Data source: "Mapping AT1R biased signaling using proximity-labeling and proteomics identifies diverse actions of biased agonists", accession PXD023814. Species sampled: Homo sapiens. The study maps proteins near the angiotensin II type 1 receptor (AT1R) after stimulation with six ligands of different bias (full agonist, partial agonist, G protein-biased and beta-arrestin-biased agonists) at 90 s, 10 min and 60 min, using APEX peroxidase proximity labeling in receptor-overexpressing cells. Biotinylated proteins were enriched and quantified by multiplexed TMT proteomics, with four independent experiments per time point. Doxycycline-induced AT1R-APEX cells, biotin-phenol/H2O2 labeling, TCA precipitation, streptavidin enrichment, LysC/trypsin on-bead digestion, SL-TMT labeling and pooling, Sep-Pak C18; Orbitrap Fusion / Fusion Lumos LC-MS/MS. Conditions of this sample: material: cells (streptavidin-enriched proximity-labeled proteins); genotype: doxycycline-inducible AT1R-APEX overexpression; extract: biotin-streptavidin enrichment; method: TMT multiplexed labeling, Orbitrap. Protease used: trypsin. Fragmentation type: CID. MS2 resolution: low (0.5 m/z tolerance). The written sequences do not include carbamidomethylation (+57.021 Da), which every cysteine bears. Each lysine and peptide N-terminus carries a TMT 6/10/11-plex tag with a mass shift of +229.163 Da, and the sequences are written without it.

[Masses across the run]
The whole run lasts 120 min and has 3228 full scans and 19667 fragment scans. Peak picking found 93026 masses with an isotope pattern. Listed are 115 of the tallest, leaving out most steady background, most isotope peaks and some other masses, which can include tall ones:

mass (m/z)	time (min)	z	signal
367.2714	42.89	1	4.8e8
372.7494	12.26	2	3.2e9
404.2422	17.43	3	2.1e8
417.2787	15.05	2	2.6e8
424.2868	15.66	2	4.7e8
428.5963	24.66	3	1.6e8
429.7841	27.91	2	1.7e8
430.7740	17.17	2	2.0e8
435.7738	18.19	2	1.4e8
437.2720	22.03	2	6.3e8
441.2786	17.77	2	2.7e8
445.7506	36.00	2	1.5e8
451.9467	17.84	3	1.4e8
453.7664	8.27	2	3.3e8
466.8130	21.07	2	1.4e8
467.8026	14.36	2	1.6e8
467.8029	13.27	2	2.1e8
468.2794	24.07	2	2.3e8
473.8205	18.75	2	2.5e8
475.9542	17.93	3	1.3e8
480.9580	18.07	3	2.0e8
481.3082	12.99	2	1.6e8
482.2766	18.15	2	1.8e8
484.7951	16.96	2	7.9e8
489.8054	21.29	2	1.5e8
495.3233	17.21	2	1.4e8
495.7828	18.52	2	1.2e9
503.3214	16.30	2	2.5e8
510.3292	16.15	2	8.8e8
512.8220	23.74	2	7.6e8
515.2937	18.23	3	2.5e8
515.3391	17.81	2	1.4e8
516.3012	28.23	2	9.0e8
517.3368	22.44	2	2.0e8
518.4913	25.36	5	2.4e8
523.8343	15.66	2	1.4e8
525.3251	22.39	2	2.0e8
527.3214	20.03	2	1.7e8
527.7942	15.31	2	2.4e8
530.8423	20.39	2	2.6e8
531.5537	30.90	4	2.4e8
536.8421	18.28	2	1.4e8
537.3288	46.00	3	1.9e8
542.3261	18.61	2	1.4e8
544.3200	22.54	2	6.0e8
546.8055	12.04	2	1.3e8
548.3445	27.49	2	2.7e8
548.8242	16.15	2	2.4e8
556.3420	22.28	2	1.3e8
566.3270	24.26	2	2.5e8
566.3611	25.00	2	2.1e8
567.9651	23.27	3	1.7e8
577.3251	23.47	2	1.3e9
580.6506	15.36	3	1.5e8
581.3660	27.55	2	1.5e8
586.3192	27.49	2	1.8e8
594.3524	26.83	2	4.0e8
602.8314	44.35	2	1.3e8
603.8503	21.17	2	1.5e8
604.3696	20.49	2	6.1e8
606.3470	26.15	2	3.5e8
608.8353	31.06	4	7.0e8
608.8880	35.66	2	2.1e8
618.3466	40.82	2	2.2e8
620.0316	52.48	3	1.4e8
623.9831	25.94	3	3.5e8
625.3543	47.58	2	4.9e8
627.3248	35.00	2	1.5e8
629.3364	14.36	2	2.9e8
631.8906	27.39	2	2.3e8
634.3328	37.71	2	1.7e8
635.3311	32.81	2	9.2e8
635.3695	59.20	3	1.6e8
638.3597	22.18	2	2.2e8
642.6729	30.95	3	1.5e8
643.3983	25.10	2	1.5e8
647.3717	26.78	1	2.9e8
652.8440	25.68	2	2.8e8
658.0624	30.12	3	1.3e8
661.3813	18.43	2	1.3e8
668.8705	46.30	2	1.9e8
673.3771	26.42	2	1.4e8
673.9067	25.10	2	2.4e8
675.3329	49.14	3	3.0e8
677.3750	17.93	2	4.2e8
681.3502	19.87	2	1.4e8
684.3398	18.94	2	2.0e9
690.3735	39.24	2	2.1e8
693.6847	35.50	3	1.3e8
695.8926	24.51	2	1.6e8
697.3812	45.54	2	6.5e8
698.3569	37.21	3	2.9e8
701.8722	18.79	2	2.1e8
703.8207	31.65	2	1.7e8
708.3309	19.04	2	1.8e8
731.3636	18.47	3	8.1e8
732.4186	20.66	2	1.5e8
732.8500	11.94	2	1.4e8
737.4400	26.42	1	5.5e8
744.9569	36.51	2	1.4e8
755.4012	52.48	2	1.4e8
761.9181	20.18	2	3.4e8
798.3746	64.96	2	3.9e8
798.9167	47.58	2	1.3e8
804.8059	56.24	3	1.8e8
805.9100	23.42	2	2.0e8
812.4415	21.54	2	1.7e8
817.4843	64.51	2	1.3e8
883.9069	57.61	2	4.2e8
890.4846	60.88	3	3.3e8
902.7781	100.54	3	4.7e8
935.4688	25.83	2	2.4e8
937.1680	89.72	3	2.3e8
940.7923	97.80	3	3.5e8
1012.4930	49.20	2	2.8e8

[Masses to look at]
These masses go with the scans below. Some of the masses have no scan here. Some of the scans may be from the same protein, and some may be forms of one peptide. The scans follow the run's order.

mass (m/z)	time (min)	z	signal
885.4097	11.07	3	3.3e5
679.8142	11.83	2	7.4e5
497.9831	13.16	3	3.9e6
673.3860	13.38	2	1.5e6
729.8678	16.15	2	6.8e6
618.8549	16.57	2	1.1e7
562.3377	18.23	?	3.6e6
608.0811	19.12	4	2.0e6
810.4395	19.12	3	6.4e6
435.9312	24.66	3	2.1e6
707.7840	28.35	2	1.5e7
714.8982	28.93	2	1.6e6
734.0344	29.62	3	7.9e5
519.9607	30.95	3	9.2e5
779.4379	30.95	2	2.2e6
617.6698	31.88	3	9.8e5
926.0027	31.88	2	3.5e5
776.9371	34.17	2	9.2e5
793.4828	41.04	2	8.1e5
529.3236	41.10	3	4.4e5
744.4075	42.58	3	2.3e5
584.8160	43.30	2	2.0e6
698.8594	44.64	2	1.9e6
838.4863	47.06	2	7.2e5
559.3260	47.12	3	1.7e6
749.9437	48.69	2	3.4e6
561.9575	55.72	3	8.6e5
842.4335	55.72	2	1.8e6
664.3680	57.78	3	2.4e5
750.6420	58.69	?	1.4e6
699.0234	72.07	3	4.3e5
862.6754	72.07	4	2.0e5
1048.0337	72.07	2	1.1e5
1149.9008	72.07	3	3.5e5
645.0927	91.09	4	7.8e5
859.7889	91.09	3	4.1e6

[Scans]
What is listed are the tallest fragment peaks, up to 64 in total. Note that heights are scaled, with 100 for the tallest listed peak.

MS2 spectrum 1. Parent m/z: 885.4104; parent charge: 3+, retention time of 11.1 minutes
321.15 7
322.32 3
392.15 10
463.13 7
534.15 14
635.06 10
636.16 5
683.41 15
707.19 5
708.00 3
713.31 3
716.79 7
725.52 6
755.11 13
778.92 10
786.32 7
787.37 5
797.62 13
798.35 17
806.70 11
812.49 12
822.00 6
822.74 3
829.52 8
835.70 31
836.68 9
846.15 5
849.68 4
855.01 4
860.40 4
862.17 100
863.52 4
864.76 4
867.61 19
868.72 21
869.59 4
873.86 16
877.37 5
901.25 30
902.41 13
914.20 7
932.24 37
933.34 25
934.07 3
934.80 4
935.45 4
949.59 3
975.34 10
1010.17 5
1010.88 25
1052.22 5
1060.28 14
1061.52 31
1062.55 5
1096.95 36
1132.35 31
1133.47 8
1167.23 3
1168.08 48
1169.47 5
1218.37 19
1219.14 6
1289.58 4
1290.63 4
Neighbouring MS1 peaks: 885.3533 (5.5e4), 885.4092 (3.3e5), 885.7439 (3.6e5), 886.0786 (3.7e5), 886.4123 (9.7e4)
Top candidate: NAGNAEDPHTETQQPEATAAATSN - 0.99
Protein: BAG family molecular chaperone regulator 3 (BAG3, O95817)
Marked peaks: 392.15 -> y4, 463.13 -> y5, 534.15 -> y6, 635.06 -> y7, 636.16 -> y7 M+1, 683.41 -> b11 2+, 786.32 -> b6, 798.35 -> b13 2+, 862.17 -> b14 2+, 868.72 -> y17-NH3 2+ or y17-H2O 2+, 877.37 -> y17 2+, 901.25 -> b7, 902.41 -> b7 M+1, 914.20 -> y10-H2O, 932.24 -> y10, 933.34 -> y10 M+1, 934.80 -> y18 2+, 975.34 -> b16 2+, 1010.88 -> b17 2+, 1060.28 -> y11, 1096.95 -> b19 2+, 1132.35 -> b20 2+, 1218.37 -> b22 2+ or b10-H2O, 1289.58 -> y13

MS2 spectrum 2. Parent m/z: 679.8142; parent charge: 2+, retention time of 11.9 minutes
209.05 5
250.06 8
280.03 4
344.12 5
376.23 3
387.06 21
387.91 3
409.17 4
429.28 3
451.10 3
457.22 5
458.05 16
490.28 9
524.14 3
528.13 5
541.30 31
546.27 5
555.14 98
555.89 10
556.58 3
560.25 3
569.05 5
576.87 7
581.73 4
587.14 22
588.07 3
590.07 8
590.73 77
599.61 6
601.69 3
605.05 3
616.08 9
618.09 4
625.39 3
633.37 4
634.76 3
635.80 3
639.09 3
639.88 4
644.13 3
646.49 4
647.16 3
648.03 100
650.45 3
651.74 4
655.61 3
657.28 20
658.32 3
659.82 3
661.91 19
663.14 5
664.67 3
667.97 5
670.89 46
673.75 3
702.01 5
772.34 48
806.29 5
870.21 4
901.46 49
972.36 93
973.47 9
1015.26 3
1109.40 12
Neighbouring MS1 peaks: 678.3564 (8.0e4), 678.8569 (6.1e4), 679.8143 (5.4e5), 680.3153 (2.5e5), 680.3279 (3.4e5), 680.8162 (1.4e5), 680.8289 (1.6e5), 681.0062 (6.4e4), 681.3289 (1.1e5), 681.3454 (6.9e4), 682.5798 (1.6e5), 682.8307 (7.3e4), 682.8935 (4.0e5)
Top candidate: NLAEDEAHAC - 0.99
Protein: Lethal(2) giant larvae protein homolog 1 (LLGL1, Q15334)
Marked peaks: 250.06 -> y2, 344.12 -> b1, 387.06 -> y3, 387.91 -> y3 M+1, 429.28 -> a2, 457.22 -> b2, 458.05 -> y4, 555.14 -> b8 2+, 569.05 -> y5-H2O, 587.14 -> y5, 588.07 -> y5 M+1, 590.73 -> b9 2+, 657.28 -> b4, 658.32 -> b4 M+1, 670.89 -> p-H2O 2+, 772.34 -> b5, 901.46 -> b6, 972.36 -> b7, 973.47 -> b7 M+1, 1015.26 -> y9, 1109.40 -> b8

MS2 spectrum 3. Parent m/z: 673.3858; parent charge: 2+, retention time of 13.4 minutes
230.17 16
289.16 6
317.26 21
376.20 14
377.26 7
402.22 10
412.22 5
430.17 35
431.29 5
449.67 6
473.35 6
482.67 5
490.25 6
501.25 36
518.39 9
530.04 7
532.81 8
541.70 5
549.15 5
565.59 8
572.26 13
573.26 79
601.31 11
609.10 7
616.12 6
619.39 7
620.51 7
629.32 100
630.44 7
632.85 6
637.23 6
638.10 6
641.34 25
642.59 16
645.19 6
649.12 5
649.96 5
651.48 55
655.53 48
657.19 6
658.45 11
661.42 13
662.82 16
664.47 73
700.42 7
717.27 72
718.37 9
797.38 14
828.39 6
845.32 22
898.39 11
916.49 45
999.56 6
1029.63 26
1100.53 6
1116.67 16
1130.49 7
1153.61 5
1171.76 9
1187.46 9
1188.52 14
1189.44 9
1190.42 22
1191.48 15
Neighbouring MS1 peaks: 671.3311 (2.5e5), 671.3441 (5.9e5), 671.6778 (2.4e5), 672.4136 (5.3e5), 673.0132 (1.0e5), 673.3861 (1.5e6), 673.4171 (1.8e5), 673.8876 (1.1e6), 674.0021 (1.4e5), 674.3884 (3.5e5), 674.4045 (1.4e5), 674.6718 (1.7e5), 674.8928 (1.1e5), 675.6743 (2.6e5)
Top candidate: SLAQPATTTAR - 0.99
Protein: Protein MTSS 2 (MTSS2, Q765P7)
Marked peaks: 289.16 -> a1, 317.26 -> b1, 402.22 -> a2, 412.22 -> b2-H2O, 430.17 -> b2, 431.29 -> b2 M+1, 473.35 -> a3, 501.25 -> b3, 549.15 -> y5, 601.31 -> a4, 629.32 -> b4, 630.44 -> b4 M+1, 664.47 -> p-H2O 2+, 717.27 -> y7, 718.37 -> y7 M+1, 797.38 -> b6, 828.39 -> y8-NH3, 845.32 -> y8, 898.39 -> b7 or y9-H2O, 916.49 -> y9, 999.56 -> b8, 1029.63 -> y10, 1100.53 -> b9, 1153.61 -> b10-H2O

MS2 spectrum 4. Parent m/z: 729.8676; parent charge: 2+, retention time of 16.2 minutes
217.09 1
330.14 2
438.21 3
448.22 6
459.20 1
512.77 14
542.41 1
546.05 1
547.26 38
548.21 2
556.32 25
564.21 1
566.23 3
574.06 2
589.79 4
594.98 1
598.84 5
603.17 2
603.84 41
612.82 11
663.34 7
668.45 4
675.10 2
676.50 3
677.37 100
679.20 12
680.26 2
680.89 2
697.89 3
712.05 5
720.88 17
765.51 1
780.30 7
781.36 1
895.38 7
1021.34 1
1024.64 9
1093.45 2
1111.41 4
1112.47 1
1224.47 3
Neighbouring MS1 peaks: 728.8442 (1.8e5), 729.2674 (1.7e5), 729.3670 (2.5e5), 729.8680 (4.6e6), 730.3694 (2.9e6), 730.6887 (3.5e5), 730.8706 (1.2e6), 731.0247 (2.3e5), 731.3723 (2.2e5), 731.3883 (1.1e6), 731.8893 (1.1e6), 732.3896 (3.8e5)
Top candidate: AHQITDESLES - 0.99
Protein: Synaptosomal-associated protein 23 (SNAP23, O00161)
Marked peaks: 438.21 -> b2, 448.22 -> b6 2+, 512.77 -> b7 2+, 547.26 -> b8-H2O 2+, 556.32 -> b8 2+, 566.23 -> b3, 603.84 -> b9-H2O 2+, 612.82 -> b9 2+, 677.37 -> b10 2+, 679.20 -> y6 or b4, 720.88 -> p-H2O 2+, 895.38 -> b6, 1024.64 -> b7, 1111.41 -> b8, 1112.47 -> b8 M+1, 1224.47 -> b9

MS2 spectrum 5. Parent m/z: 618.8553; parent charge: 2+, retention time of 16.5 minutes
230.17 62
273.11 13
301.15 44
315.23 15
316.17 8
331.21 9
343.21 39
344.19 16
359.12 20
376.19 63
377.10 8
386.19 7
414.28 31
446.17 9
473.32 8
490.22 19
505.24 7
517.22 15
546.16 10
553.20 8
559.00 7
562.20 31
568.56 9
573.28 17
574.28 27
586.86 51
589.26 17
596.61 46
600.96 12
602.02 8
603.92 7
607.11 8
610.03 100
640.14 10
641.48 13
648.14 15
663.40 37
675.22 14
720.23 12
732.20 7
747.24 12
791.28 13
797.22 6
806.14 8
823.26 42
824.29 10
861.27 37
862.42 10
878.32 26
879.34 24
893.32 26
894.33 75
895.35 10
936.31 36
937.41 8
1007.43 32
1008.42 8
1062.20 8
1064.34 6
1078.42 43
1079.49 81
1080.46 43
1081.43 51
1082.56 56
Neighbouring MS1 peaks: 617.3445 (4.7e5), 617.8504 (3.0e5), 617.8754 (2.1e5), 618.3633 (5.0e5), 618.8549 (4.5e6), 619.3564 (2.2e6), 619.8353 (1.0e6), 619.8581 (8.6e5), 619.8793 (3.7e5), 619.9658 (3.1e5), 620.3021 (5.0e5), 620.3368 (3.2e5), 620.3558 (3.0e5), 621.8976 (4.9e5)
Top candidate: ESAMVNK - 0.90; else ALCTGEK - 0.05
The evidence is split between these peptides.
Protein: High affinity cationic amino acid transporter 1 (SLC7A1, P30825)
Marked peaks for the first candidate: 331.21 -> a1, 359.12 -> b1, 376.19 -> y1, 377.10 -> y1 M+1, 446.17 -> b2, 490.22 -> y2, 517.22 -> b3, 589.26 -> y3, 610.03 -> p-H2O 2+, 648.14 -> b4, 720.23 -> y4, 747.24 -> b5, 791.28 -> y5, 861.27 -> b6, 862.42 -> b6 M+1, 878.32 -> y6

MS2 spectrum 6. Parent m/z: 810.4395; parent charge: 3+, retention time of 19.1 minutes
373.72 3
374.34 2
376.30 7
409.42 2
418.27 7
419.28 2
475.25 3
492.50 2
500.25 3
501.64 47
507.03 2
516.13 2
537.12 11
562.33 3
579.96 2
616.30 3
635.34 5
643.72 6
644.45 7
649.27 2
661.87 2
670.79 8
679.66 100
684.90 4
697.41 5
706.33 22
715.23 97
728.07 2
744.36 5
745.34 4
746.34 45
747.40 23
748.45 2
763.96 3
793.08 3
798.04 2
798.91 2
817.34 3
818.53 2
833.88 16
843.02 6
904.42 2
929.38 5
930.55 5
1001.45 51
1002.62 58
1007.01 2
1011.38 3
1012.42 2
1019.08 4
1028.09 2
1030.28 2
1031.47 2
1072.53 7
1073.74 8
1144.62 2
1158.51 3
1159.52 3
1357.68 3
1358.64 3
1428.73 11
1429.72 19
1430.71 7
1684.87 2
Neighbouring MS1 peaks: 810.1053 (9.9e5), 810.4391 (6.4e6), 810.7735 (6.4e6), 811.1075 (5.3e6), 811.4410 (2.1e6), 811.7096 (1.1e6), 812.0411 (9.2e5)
Top candidate: STPTQGQTQQAAPSAPSSVK - 0.99
Protein: Protein sidekick-2 (SDK2, Q58EX2)
Marked peaks: 373.72 -> y5 2+, 376.30 -> y1, 409.42 -> y6 2+, 418.27 -> b2, 419.28 -> b2 M+1, 475.25 -> y2, 501.64 -> y8 2+, 537.12 -> y9 2+, 562.33 -> y3, 616.30 -> b4, 643.72 -> b10 2+, 670.79 -> b11-H2O 2+ or b11-NH3 2+, 679.66 -> b11 2+, 706.33 -> b12-H2O 2+ or b12-NH3 2+, 715.23 -> b12 2+, 744.36 -> b5, 746.34 -> y5, 747.40 -> y5 M+1, 817.34 -> y6, 833.88 -> b15-H2O 2+ or b15-NH3 2+, 904.42 -> y7, 929.38 -> b7, 1001.45 -> y8, 1072.53 -> y9, 1158.51 -> b9, 1357.68 -> b11, 1428.73 -> b12

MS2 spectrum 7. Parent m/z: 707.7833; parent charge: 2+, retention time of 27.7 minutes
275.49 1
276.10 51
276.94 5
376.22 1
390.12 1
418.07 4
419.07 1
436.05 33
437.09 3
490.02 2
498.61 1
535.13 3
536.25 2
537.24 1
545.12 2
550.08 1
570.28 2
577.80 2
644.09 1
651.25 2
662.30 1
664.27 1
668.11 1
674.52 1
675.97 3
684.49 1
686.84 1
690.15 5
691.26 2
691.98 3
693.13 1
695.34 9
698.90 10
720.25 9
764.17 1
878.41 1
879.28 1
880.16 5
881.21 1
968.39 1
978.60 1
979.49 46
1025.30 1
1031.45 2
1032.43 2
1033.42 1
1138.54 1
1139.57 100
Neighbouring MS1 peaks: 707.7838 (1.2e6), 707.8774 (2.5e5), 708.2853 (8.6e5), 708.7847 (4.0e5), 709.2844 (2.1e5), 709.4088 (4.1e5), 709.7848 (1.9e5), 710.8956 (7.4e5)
Top candidate: CCGLCVCPC - 0.99
Protein: Synaptosomal-associated protein 23 (SNAP23, O00161)
Marked peaks: 276.10 -> y2, 418.07 -> y3-H2O, 419.07 -> y3-H2O M+1, 436.05 -> y3, 437.09 -> y3 M+1, 535.13 -> y4, 695.34 -> y5, 698.90 -> p-H2O 2+, 720.25 -> b4, 880.16 -> b5, 881.21 -> b5 M+1, 979.49 -> b6, 1139.57 -> b7

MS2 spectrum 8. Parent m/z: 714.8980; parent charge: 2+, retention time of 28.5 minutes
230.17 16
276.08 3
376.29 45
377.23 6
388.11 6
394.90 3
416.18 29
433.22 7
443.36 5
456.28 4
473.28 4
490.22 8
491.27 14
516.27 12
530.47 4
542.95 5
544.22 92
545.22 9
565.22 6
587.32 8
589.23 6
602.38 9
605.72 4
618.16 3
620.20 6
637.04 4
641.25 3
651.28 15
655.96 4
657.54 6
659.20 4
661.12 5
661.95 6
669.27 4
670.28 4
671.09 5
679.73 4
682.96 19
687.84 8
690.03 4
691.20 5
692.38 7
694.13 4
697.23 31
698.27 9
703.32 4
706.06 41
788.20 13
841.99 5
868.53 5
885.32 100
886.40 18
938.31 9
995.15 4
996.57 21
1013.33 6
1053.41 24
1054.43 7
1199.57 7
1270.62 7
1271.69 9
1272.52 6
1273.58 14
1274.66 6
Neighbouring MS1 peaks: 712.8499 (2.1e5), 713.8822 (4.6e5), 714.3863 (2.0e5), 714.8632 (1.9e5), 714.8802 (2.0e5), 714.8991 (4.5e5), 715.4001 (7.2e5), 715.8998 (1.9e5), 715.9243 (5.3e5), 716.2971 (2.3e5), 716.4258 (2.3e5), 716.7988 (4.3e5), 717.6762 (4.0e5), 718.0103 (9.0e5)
Top candidate: WQPPAEDK - 0.99
Protein: Protein sidekick-2 (SDK2, Q58EX2)
Marked peaks: 376.29 -> y1, 377.23 -> y1 M+1, 388.11 -> a1, 416.18 -> b1, 443.36 -> y6 2+, 473.28 -> y2-H2O, 491.27 -> y2, 516.27 -> a2, 544.22 -> b2, 545.22 -> b2 M+1, 602.38 -> y3-H2O, 620.20 -> y3, 641.25 -> b3, 691.20 -> y4, 706.06 -> p-H2O 2+, 788.20 -> y5, 885.32 -> y6, 886.40 -> y6 M+1, 938.31 -> b6, 996.57 -> y7-NH3, 1013.33 -> y7, 1053.41 -> b7, 1054.43 -> b7 M+1

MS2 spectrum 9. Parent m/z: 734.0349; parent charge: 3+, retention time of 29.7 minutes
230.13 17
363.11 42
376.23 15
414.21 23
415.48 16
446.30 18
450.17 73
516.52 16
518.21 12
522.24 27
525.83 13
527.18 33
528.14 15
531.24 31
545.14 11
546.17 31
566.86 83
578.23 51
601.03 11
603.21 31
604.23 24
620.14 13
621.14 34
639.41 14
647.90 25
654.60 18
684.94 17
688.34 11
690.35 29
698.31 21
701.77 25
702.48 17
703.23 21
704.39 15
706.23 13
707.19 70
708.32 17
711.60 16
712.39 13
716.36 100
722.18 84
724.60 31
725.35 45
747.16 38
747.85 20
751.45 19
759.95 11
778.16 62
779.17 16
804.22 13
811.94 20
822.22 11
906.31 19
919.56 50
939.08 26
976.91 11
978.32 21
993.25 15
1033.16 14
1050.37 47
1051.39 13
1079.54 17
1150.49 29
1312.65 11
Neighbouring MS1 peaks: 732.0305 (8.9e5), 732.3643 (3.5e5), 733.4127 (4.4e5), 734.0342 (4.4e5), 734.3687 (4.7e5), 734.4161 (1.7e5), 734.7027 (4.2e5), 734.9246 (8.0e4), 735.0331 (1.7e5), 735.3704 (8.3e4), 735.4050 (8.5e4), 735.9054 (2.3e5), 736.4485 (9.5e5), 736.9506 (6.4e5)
Top candidate: ALIYNSSTAGSQAEQSGMR - 0.99
Protein: Pleckstrin homology domain-containing family A member 7 (PLEKHA7, Q6IQ23)
Marked peaks: 363.11 -> y3, 414.21 -> b2, 450.17 -> y4, 525.83 -> y10 2+, 527.18 -> b3, 528.14 -> b3 M+1, 566.86 -> b9-H2O 2+, 578.23 -> y5, 647.90 -> b11 2+, 690.35 -> b4, 707.19 -> y6, 708.32 -> y6 M+1, 747.16 -> b13 2+, 778.16 -> y7, 779.17 -> y7 M+1, 811.94 -> b14 2+, 906.31 -> y8, 919.56 -> b16 2+, 939.08 -> b17-H2O 2+, 978.32 -> b7, 993.25 -> y9, 1050.37 -> y10, 1051.39 -> y10 M+1, 1079.54 -> b8, 1150.49 -> b9

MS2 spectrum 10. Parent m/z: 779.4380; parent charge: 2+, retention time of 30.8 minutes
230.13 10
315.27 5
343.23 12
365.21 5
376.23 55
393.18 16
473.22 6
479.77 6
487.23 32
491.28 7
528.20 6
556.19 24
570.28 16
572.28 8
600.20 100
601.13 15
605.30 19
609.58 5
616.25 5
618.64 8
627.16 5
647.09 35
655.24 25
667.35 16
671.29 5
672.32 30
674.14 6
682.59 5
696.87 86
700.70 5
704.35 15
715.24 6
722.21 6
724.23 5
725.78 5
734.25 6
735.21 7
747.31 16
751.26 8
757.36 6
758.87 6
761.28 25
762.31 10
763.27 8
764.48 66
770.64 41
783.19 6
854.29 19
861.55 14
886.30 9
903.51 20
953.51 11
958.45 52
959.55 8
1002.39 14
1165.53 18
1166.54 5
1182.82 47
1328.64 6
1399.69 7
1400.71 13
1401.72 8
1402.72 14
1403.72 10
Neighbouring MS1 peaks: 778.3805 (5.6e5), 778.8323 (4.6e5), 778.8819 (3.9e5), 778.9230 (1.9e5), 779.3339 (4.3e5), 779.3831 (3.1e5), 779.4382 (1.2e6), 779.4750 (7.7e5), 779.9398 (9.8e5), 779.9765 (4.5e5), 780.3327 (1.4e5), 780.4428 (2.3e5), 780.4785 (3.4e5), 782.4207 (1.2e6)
Top candidate: YYVQAVNDK - 0.99
Protein: Protein sidekick-2 (SDK2, Q58EX2)
Marked peaks: 365.21 -> a1, 376.23 -> y1, 393.18 -> b1, 473.22 -> y2-H2O, 491.28 -> y2, 528.20 -> a2, 556.19 -> b2, 605.30 -> y3, 627.16 -> a3, 655.24 -> b3, 704.35 -> y4, 757.36 -> y5-H2O, 770.64 -> p-H2O 2+, 783.19 -> b4, 854.29 -> b5, 886.30 -> y6-NH3, 903.51 -> y6, 953.51 -> b6, 1002.39 -> y7, 1165.53 -> y8 or b8-NH3, 1182.82 -> b8

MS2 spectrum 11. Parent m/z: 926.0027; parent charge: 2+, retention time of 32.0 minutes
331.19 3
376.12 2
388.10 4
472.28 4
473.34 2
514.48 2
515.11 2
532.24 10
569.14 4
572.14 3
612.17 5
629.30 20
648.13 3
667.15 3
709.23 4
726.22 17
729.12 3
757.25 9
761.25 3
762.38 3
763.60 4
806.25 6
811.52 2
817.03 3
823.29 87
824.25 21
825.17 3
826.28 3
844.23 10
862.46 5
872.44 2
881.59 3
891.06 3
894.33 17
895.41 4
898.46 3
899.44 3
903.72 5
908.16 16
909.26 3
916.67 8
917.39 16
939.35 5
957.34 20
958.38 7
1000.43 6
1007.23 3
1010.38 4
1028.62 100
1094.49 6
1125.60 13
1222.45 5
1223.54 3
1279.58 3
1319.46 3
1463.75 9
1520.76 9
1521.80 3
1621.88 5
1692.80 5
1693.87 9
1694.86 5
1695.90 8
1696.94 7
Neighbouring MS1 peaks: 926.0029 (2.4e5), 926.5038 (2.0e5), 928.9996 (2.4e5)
Top candidate: TGPSGQSLAPPPPPYR - 0.99
Protein: WAS/WASL-interacting protein family member 2 (WIPF2, Q8TF74)
Marked peaks: 331.19 -> b1, 388.10 -> b2, 515.11 -> y4-NH3, 532.24 -> y4, 572.14 -> b4, 629.30 -> y5 or b5, 709.23 -> y6-NH3, 726.22 -> y6, 757.25 -> b6, 806.25 -> y7-NH3, 823.29 -> y7, 824.25 -> y7 M+1, 826.28 -> b7-H2O, 844.23 -> b7, 894.33 -> y8, 895.41 -> y8 M+1, 916.67 -> p-H2O 2+, 939.35 -> b8-H2O, 957.34 -> b8, 958.38 -> b8 M+1, 1000.43 -> a9, 1010.38 -> b9-H2O, 1028.62 -> b9, 1094.49 -> y10, 1125.60 -> b10, 1279.58 -> y12, 1319.46 -> b12, 1463.75 -> y14, 1520.76 -> y15, 1521.80 -> y15 M+1

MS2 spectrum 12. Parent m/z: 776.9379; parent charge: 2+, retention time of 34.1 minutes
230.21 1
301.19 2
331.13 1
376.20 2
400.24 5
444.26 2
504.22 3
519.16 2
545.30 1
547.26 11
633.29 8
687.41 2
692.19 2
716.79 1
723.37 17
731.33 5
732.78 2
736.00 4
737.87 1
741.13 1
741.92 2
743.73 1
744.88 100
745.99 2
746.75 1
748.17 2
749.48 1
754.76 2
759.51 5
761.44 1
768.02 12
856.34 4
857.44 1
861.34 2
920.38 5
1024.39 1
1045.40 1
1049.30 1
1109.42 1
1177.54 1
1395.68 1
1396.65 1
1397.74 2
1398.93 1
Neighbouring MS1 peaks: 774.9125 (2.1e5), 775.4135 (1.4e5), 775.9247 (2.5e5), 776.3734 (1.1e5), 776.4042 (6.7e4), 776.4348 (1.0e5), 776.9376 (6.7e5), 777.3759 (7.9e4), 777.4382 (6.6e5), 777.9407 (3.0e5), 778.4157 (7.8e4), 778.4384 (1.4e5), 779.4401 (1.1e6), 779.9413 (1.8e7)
Top candidate: TITM(ox)LDEQK - 0.99
Protein: Synaptosomal-associated protein 23 (SNAP23, O00161)
Marked peaks: 376.20 -> y1, 504.22 -> y2, 633.29 -> y3, 731.33 -> y4-NH3, 768.02 -> p-H2O 2+, 920.38 -> b6, 1177.54 -> b8

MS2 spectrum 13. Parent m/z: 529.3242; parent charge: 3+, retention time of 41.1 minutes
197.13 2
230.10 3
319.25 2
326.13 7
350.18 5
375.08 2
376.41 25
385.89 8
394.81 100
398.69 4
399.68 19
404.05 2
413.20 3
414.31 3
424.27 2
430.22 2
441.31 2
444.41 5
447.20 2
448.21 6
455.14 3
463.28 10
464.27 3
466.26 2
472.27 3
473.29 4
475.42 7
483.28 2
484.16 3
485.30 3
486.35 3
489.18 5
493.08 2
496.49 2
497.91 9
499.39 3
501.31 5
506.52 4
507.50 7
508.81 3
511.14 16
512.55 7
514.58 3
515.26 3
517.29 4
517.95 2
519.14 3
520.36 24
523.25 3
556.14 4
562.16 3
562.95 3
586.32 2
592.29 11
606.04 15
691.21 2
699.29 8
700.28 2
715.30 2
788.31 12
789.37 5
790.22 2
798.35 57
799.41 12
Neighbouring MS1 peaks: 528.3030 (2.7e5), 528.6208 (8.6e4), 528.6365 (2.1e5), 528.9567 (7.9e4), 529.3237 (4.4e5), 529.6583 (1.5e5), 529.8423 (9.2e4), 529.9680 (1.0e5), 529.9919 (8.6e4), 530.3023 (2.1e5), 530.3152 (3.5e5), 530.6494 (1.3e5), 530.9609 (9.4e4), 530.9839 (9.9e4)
Top candidate: SLTPAVPVESK - 0.99
Protein: Calpastatin (CAST, P20810)
Marked peaks: 376.41 -> y1, 385.89 -> y5-H2O 2+, 394.81 -> y5 2+, 399.68 -> b6 2+, 430.22 -> b2, 463.28 -> y2, 464.27 -> y2 M+1, 497.91 -> b8 2+, 592.29 -> y3, 606.04 -> b10 2+, 699.29 -> b5, 700.28 -> b5 M+1, 788.31 -> y5, 789.37 -> y5 M+1, 798.35 -> b6, 799.41 -> b6 M+1

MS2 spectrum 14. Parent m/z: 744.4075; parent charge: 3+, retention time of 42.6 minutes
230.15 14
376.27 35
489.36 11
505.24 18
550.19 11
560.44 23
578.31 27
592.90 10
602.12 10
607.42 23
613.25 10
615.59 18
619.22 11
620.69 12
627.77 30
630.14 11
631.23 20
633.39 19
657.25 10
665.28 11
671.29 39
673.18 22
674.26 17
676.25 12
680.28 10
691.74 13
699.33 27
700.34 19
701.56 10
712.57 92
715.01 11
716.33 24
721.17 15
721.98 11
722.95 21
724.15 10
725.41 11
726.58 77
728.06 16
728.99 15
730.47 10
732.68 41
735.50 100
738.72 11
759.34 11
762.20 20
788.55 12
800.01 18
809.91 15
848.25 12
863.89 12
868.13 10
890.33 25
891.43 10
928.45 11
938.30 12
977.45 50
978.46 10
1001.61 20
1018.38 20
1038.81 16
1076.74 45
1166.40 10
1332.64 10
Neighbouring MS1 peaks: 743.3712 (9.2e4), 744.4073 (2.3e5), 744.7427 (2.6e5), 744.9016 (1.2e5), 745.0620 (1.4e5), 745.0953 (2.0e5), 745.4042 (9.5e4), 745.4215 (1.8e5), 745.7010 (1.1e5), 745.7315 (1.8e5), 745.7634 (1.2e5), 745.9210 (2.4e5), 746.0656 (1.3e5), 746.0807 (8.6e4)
Top candidate: GLTAYLEVHQQEQEK - 0.99
Protein: Rho family-interacting cell polarization regulator 1 (RIPOR1, Q6ZS17)
Marked peaks: 376.27 -> y1, 489.36 -> b7 2+, 505.24 -> y2, 578.31 -> y7 2+, 607.42 -> b9 2+, 627.77 -> y8 2+, 633.39 -> y3, 671.29 -> b10 2+, 726.58 -> b11-H2O 2+, 735.50 -> b11 2+ or b5, 738.72 -> p-H2O 3+, 762.20 -> y4, 800.01 -> b12 2+, 848.25 -> b6, 863.89 -> b13 2+, 890.33 -> y5, 891.43 -> y5 M+1, 928.45 -> b14 2+, 977.45 -> b7, 978.46 -> b7 M+1, 1018.38 -> y6, 1076.74 -> b8

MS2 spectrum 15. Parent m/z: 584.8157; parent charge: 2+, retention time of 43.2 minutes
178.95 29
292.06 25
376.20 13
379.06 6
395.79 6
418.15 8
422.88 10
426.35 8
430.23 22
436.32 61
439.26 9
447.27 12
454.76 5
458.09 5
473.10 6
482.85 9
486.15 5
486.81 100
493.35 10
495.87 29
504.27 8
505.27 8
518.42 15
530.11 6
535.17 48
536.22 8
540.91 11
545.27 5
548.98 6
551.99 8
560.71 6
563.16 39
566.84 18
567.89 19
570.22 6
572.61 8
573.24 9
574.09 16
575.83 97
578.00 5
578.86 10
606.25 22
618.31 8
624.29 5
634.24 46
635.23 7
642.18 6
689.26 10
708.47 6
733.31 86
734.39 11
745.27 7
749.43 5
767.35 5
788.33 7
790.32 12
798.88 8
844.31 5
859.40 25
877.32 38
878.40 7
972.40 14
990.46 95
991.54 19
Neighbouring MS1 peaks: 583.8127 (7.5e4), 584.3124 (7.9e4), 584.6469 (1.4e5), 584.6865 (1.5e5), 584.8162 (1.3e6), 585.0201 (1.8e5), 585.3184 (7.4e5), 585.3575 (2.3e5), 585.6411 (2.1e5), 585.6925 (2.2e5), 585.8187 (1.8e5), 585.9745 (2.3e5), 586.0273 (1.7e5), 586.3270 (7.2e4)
Top candidate: YAVAVGSLC - 0.99
Protein: High affinity cationic amino acid transporter 1 (SLC7A1, P30825)
Marked peaks: 178.95 -> y1, 292.06 -> y2, 379.06 -> y3, 418.15 -> y4-H2O, 535.17 -> y5, 536.22 -> y5 M+1, 545.27 -> b3-H2O, 563.16 -> b3, 575.83 -> p-H2O 2+, 606.25 -> y6, 634.24 -> b4, 635.23 -> b4 M+1, 733.31 -> b5, 734.39 -> b5 M+1, 790.32 -> b6, 859.40 -> b7-H2O, 877.32 -> b7, 878.40 -> b7 M+1, 972.40 -> b8-H2O, 990.46 -> b8, 991.54 -> b8 M+1

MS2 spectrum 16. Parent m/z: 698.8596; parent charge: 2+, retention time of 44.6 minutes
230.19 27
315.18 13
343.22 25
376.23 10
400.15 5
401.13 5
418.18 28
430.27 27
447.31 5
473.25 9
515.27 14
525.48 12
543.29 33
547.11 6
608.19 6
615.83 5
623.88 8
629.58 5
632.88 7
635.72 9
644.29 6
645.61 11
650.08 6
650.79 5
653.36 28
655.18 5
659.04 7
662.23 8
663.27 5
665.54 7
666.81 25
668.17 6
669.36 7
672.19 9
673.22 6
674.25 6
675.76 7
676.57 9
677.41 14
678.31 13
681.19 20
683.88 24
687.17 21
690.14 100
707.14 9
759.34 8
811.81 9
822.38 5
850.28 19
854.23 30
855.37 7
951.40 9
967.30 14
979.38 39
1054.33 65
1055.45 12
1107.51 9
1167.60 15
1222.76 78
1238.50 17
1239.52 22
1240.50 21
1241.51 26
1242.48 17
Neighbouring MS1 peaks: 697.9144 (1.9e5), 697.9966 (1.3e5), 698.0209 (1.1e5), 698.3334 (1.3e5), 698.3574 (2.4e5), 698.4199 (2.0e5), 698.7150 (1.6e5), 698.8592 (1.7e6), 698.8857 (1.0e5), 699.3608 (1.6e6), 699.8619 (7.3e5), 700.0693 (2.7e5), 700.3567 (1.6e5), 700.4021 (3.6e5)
Top candidate: LSIFCEQDR - 0.99
Protein: Pleckstrin homology domain-containing family A member 7 (PLEKHA7, Q6IQ23)
Marked peaks: 315.18 -> a1, 343.22 -> b1, 400.15 -> y3-H2O, 418.18 -> y3, 430.27 -> b2, 515.27 -> a3, 543.29 -> b3, 547.11 -> y4, 672.19 -> b4-H2O, 707.14 -> y5, 822.38 -> a5, 850.28 -> b5, 854.23 -> y6, 855.37 -> y6 M+1, 951.40 -> a6, 967.30 -> y7, 979.38 -> b6, 1054.33 -> y8, 1055.45 -> y8 M+1, 1107.51 -> b7, 1222.76 -> b8

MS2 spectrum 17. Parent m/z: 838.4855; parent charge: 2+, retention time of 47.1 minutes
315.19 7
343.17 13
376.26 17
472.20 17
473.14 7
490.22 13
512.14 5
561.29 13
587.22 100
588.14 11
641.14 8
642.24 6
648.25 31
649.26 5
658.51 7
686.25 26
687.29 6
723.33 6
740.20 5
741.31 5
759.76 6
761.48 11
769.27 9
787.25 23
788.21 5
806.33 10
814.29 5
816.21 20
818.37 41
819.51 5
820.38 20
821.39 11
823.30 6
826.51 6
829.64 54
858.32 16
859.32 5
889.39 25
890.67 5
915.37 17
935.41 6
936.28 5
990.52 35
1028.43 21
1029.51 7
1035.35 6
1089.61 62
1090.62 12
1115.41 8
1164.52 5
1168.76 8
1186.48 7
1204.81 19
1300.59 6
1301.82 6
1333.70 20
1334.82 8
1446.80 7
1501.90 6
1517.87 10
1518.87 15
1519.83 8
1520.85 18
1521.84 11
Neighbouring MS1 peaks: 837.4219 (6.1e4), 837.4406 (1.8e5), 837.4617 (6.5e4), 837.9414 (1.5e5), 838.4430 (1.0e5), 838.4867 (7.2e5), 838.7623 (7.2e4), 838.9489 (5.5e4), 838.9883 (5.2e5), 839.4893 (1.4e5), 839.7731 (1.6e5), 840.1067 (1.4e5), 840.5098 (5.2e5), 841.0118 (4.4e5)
Top candidate: IEDVTAGLSANK - 0.99
Protein: Pleckstrin homology domain-containing family A member 7 (PLEKHA7, Q6IQ23)
Marked peaks: 315.19 -> a1, 343.17 -> b1, 376.26 -> y1, 472.20 -> b2, 490.22 -> y2, 561.29 -> y3, 587.22 -> b3, 588.14 -> b3 M+1, 648.25 -> y4, 649.26 -> y4 M+1, 686.25 -> b4, 687.29 -> b4 M+1, 761.48 -> y5, 769.27 -> b5-H2O, 787.25 -> b5, 788.21 -> b5 M+1, 818.37 -> y6, 819.51 -> y6 M+1, 829.64 -> p-H2O 2+, 858.32 -> b6, 859.32 -> b6 M+1, 889.39 -> y7, 915.37 -> b7, 990.52 -> y8, 1028.43 -> b8, 1029.51 -> b8 M+1, 1089.61 -> y9, 1090.62 -> y9 M+1, 1115.41 -> b9, 1300.59 -> b11, 1333.70 -> y11, 1334.82 -> y11 M+1

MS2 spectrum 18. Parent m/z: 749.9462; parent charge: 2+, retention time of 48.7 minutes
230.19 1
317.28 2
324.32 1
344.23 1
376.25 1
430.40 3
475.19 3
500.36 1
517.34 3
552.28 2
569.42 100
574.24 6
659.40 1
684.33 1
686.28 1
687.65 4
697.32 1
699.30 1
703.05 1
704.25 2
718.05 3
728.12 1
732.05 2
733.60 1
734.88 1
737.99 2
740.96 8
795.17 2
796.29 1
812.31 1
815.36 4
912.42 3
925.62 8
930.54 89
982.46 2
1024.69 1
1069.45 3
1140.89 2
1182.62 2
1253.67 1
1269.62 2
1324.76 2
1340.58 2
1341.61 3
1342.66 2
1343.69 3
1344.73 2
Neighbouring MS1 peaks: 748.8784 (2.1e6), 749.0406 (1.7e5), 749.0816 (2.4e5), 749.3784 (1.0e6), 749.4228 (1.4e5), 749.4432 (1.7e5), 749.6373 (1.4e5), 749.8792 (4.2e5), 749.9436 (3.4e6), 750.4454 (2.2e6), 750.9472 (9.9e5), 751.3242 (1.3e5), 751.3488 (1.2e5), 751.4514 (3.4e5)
Top candidate: SLSGLQDPIIAR - 0.99
Protein: Kinase D-interacting substrate of 220 kDa (KIDINS220, Q9ULH0)
Marked peaks: 317.28 -> b1, 430.40 -> b2, 517.34 -> b3, 552.28 -> y5-NH3, 569.42 -> y5, 574.24 -> b4, 687.65 -> b5, 740.96 -> p-H2O 2+, 815.36 -> b6, 912.42 -> b7-H2O, 925.62 -> y8, 930.54 -> b7, 982.46 -> y9, 1069.45 -> y10

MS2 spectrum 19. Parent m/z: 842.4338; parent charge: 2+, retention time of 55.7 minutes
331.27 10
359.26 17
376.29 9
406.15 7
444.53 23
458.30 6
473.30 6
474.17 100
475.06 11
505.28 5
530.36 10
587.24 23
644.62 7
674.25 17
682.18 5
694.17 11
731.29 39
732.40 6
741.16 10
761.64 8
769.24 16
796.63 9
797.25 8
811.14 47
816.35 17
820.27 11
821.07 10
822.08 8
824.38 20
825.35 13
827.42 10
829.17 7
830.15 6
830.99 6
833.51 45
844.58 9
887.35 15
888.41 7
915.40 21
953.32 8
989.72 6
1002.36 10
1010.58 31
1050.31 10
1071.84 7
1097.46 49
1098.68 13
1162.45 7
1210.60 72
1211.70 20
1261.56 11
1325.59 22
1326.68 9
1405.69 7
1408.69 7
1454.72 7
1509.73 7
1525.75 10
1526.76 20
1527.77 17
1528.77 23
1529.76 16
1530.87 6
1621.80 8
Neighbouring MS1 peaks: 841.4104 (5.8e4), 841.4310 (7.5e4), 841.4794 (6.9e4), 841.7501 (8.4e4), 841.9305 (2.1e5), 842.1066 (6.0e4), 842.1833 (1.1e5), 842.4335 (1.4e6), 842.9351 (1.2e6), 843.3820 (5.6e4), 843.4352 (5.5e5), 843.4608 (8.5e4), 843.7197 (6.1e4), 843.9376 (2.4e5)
Top candidate: EDISGIASCVFTR - 0.99
Protein: Lethal(2) giant larvae protein homolog 1 (LLGL1, Q15334)
Marked peaks: 331.27 -> a1, 359.26 -> b1, 376.29 -> y6-H2O 2+, 406.15 -> y3-NH3, 474.17 -> b2, 475.06 -> b2 M+1, 505.28 -> y4-NH3, 587.24 -> b3, 674.25 -> b4, 682.18 -> y5, 731.29 -> b5, 732.40 -> b5 M+1, 769.24 -> y6, 816.35 -> a6, 833.51 -> p-H2O 2+, 915.40 -> b7, 953.32 -> y8, 1002.36 -> b8, 1010.58 -> y9, 1097.46 -> y10, 1162.45 -> b9, 1210.60 -> y11, 1211.70 -> y11 M+1, 1261.56 -> b10, 1325.59 -> y12, 1326.68 -> y12 M+1, 1408.69 -> b11, 1509.73 -> b12

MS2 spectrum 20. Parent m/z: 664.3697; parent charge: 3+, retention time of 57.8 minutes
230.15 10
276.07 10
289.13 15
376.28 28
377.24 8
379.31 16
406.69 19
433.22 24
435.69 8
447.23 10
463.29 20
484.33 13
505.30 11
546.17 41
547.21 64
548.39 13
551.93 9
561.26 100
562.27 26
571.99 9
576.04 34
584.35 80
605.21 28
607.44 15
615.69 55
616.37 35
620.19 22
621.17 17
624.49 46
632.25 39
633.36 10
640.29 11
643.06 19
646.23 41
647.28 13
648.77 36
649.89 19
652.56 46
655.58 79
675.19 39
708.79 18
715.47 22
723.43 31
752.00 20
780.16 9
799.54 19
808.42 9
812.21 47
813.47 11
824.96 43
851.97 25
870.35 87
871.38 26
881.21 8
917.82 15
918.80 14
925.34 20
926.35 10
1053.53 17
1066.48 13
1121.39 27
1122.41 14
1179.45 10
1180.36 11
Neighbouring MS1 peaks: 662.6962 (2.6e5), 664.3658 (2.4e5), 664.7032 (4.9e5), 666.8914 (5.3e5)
Top candidate: PGYIPIPVLHEGAENR - 0.99
Protein: BAG family molecular chaperone regulator 3 (BAG3, O95817)
Marked peaks: 289.13 -> y2, 463.29 -> y8 2+, 546.17 -> y5, 547.21 -> b3, 548.39 -> b3 M+1, 561.26 -> y10 2+, 675.19 -> y6, 723.43 -> b11 2+, 752.00 -> b12 2+, 812.21 -> y7, 851.97 -> b14 2+, 870.35 -> b6, 871.38 -> b6 M+1, 925.34 -> y8, 926.35 -> y8 M+1, 1066.48 -> b8, 1121.39 -> y10, 1122.41 -> y10 M+1

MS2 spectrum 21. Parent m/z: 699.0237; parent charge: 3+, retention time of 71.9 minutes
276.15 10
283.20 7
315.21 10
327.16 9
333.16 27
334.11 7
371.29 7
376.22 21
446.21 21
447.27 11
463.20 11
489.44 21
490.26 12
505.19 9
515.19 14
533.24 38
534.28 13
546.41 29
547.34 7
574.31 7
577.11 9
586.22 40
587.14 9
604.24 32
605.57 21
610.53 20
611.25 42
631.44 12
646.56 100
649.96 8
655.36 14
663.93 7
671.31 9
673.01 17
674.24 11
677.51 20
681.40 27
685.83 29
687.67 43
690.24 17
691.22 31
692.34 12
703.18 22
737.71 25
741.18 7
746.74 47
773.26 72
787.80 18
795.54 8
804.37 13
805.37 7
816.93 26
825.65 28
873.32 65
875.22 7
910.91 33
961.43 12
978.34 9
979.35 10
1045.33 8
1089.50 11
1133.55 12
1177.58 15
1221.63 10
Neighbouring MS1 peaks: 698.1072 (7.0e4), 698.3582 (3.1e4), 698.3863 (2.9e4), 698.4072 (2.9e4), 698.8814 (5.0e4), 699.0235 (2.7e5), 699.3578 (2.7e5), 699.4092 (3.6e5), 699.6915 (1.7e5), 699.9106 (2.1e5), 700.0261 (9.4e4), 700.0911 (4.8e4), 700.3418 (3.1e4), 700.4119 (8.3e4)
Top candidate: DTMSDQALEALSASLGTR - 0.99
Protein: Calpastatin (CAST, P20810)
Marked peaks: 276.15 -> y2, 333.16 -> y3, 446.21 -> y4 or b2, 515.19 -> y5-H2O, 533.24 -> y5, 534.28 -> y5 M+1, 577.11 -> b3, 604.24 -> y6, 611.25 -> b9 2+, 646.56 -> b10 2+, 649.96 -> y13-H2O 2+, 691.22 -> y7, 692.34 -> y7 M+1, 746.74 -> b12 2+, 804.37 -> y8, 805.37 -> y8 M+1, 825.65 -> y16 2+ or b14 2+, 910.91 -> b16 2+, 961.43 -> b17 2+ or b7-NH3, 978.34 -> b7

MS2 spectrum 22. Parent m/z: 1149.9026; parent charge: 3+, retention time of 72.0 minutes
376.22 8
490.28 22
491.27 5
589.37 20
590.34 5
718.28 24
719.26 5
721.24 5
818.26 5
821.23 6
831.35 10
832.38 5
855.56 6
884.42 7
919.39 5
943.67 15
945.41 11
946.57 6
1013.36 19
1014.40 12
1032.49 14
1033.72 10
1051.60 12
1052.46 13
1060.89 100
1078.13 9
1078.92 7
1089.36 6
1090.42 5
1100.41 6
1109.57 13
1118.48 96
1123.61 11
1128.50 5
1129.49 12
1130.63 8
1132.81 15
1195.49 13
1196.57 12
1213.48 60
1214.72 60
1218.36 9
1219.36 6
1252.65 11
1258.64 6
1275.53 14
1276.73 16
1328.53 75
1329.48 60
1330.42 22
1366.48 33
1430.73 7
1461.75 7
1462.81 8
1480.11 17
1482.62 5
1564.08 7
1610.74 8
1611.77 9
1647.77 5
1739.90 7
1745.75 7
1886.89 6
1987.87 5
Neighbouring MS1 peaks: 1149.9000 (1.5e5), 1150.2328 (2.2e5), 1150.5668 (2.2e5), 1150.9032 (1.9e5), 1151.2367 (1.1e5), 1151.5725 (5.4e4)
Top candidate: FSQEYESIDPGQQFTWENSNLEVNK - 0.99
Protein: Receptor-type tyrosine-protein phosphatase F (PTPRF, P10586)
Marked peaks: 376.22 -> y1, 490.28 -> y2, 491.27 -> y2 M+1, 589.37 -> y3, 590.34 -> y3 M+1, 718.28 -> y4, 719.26 -> y4 M+1, 721.24 -> b4, 831.35 -> y5, 832.38 -> y5 M+1, 855.56 -> y12 2+, 884.42 -> b5, 919.39 -> y13 2+, 943.67 -> b14 2+, 945.41 -> y6, 946.57 -> y6 M+1, 1013.36 -> b6, 1014.40 -> b6 M+1, 1032.49 -> y7, 1051.60 -> y16-H2O 2+, 1060.89 -> y16 2+, 1078.13 -> b16-H2O 2+, 1100.41 -> b7, 1118.48 -> y17 2+, 1128.50 -> y8-H2O, 1129.49 -> y8-NH3, 1130.63 -> y8-NH3 M+1, 1195.49 -> b8-H2O, 1213.48 -> b8, 1218.36 -> y19 2+, 1258.64 -> y9-NH3, 1275.53 -> y9, 1328.53 -> b9, 1329.48 -> b9 M+1, 1461.75 -> y10, 1462.81 -> y10 M+1, 1480.11 -> b23 2+, 1482.62 -> b11, 1610.74 -> b12, 1611.77 -> b12 M+1

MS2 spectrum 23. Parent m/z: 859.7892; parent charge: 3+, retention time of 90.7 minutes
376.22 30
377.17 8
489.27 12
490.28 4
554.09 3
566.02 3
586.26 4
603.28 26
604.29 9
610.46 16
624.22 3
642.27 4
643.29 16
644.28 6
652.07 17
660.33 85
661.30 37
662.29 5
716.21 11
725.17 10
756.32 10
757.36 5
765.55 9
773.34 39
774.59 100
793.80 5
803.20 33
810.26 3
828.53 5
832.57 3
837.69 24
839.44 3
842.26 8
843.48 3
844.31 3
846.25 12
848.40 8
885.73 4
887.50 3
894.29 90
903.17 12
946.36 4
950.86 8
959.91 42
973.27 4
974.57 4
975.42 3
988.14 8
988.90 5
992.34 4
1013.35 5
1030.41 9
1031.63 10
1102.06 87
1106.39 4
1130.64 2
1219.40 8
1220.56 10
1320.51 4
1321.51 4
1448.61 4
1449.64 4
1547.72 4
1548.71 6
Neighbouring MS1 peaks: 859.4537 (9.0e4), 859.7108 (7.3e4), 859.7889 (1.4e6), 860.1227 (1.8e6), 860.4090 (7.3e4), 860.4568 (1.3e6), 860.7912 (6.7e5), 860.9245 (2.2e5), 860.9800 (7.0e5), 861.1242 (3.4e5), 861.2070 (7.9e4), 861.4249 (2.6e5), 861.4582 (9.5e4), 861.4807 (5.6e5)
Top candidate: EDEMEENLTQVGSILGNLK - 0.99
Protein: Synaptosomal-associated protein 23 (SNAP23, O00161)
Marked peaks: 376.22 -> y1, 377.17 -> y1 M+1, 489.27 -> y2, 490.28 -> y2 M+1, 586.26 -> y3-NH3, 603.28 -> y3, 604.29 -> y3 M+1, 610.46 -> b8 2+, 642.27 -> y4-H2O, 643.29 -> y4-NH3, 644.28 -> y4-NH3 M+1, 660.33 -> y4, 661.30 -> y4 M+1, 725.17 -> b10 2+, 756.32 -> y5-NH3, 757.36 -> y5-NH3 M+1, 765.55 -> b11-H2O 2+, 773.34 -> y5, 774.59 -> b11 2+, 803.20 -> b12 2+, 846.25 -> b13 2+ or b5-NH3, 894.29 -> b14-H2O 2+ or b14-NH3 2+, 903.17 -> b14 2+, 950.86 -> b15-H2O 2+ or b15-NH3 2+, 959.91 -> b15 2+, 992.34 -> b6, 1030.41 -> y8, 1106.39 -> b7, 1219.40 -> b8, 1320.51 -> b9, 1321.51 -> b9 M+1, 1448.61 -> b10, 1449.64 -> b10 M+1, 1547.72 -> b11

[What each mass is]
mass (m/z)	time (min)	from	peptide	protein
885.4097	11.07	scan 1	NAGNAEDPHTETQQPEATAAATSN	BAG3
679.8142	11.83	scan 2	NLAEDEAHAC	LLGL1
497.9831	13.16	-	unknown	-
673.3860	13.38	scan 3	SLAQPATTTAR	MTSS2
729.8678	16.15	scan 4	AHQITDESLES	SNAP23
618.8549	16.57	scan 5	ESAMVNK	SLC7A1
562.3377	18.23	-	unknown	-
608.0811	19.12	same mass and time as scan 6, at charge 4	STPTQGQTQQAAPSAPSSVK	SDK2
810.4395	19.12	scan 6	STPTQGQTQQAAPSAPSSVK	SDK2
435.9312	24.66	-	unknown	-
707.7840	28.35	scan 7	CCGLCVCPC	SNAP23
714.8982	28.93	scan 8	WQPPAEDK	SDK2
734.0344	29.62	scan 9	ALIYNSSTAGSQAEQSGMR	PLEKHA7
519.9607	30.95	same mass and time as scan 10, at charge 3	YYVQAVNDK	SDK2
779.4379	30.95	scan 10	YYVQAVNDK	SDK2
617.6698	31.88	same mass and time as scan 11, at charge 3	TGPSGQSLAPPPPPYR	WIPF2
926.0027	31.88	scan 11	TGPSGQSLAPPPPPYR	WIPF2
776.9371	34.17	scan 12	TITM(ox)LDEQK	SNAP23
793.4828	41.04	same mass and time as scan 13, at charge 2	SLTPAVPVESK	CAST
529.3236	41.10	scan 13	SLTPAVPVESK	CAST
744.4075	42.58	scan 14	GLTAYLEVHQQEQEK	RIPOR1
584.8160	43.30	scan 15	YAVAVGSLC	SLC7A1
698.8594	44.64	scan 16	LSIFCEQDR	PLEKHA7
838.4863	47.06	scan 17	IEDVTAGLSANK	PLEKHA7
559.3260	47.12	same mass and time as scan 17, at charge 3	IEDVTAGLSANK	PLEKHA7
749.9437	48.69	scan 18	SLSGLQDPIIAR	KIDINS220
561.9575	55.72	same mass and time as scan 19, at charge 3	EDISGIASCVFTR	LLGL1
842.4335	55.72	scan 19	EDISGIASCVFTR	LLGL1
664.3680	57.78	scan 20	PGYIPIPVLHEGAENR	BAG3
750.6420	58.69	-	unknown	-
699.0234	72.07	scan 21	DTMSDQALEALSASLGTR	CAST
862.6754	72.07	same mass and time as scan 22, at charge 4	FSQEYESIDPGQQFTWENSNLEVNK	PTPRF
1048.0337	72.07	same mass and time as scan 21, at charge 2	DTMSDQALEALSASLGTR	CAST
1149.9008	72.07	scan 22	FSQEYESIDPGQQFTWENSNLEVNK	PTPRF
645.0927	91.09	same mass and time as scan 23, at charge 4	EDEMEENLTQVGSILGNLK	SNAP23
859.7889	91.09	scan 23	EDEMEENLTQVGSILGNLK	SNAP23

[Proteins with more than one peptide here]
- Scans 1 and 20: 2 peptides of BAG family molecular chaperone regulator 3 (BAG3, O95817). These scans cover residues 91-106 and 538-561 of its 575 residues.
- Scans 2 and 19: 2 peptides of Lethal(2) giant larvae protein homolog 1 (LLGL1, Q15334). These scans cover residues 907-919 and 1050-1059 of its 1064 residues.
- Scans 4, 7, 12 and 23: 4 peptides of Synaptosomal-associated protein 23 (SNAP23, O00161). These scans cover residues 13-23, 41-49, 79-87 and 149-167 of its 211 residues.
- Scans 5 and 15: 2 peptides of High affinity cationic amino acid transporter 1 (SLC7A1, P30825). These scans cover residues 185-191 and 337-345 of its 629 residues.
- Scans 6, 8 and 10: 3 peptides of Protein sidekick-2 (SDK2, Q58EX2). These scans cover residues 181-189, 1522-1529 and 1712-1731 of its 2172 residues.
- Scans 9, 16 and 17: 3 peptides of Pleckstrin homology domain-containing family A member 7 (PLEKHA7, Q6IQ23). These scans cover residues 240-258, 695-703 and 815-826 of its 1121 residues.
- Scans 13 and 21: 2 peptides of Calpastatin (CAST, P20810). These scans cover residues 133-143 and 284-301 of its 708 residues.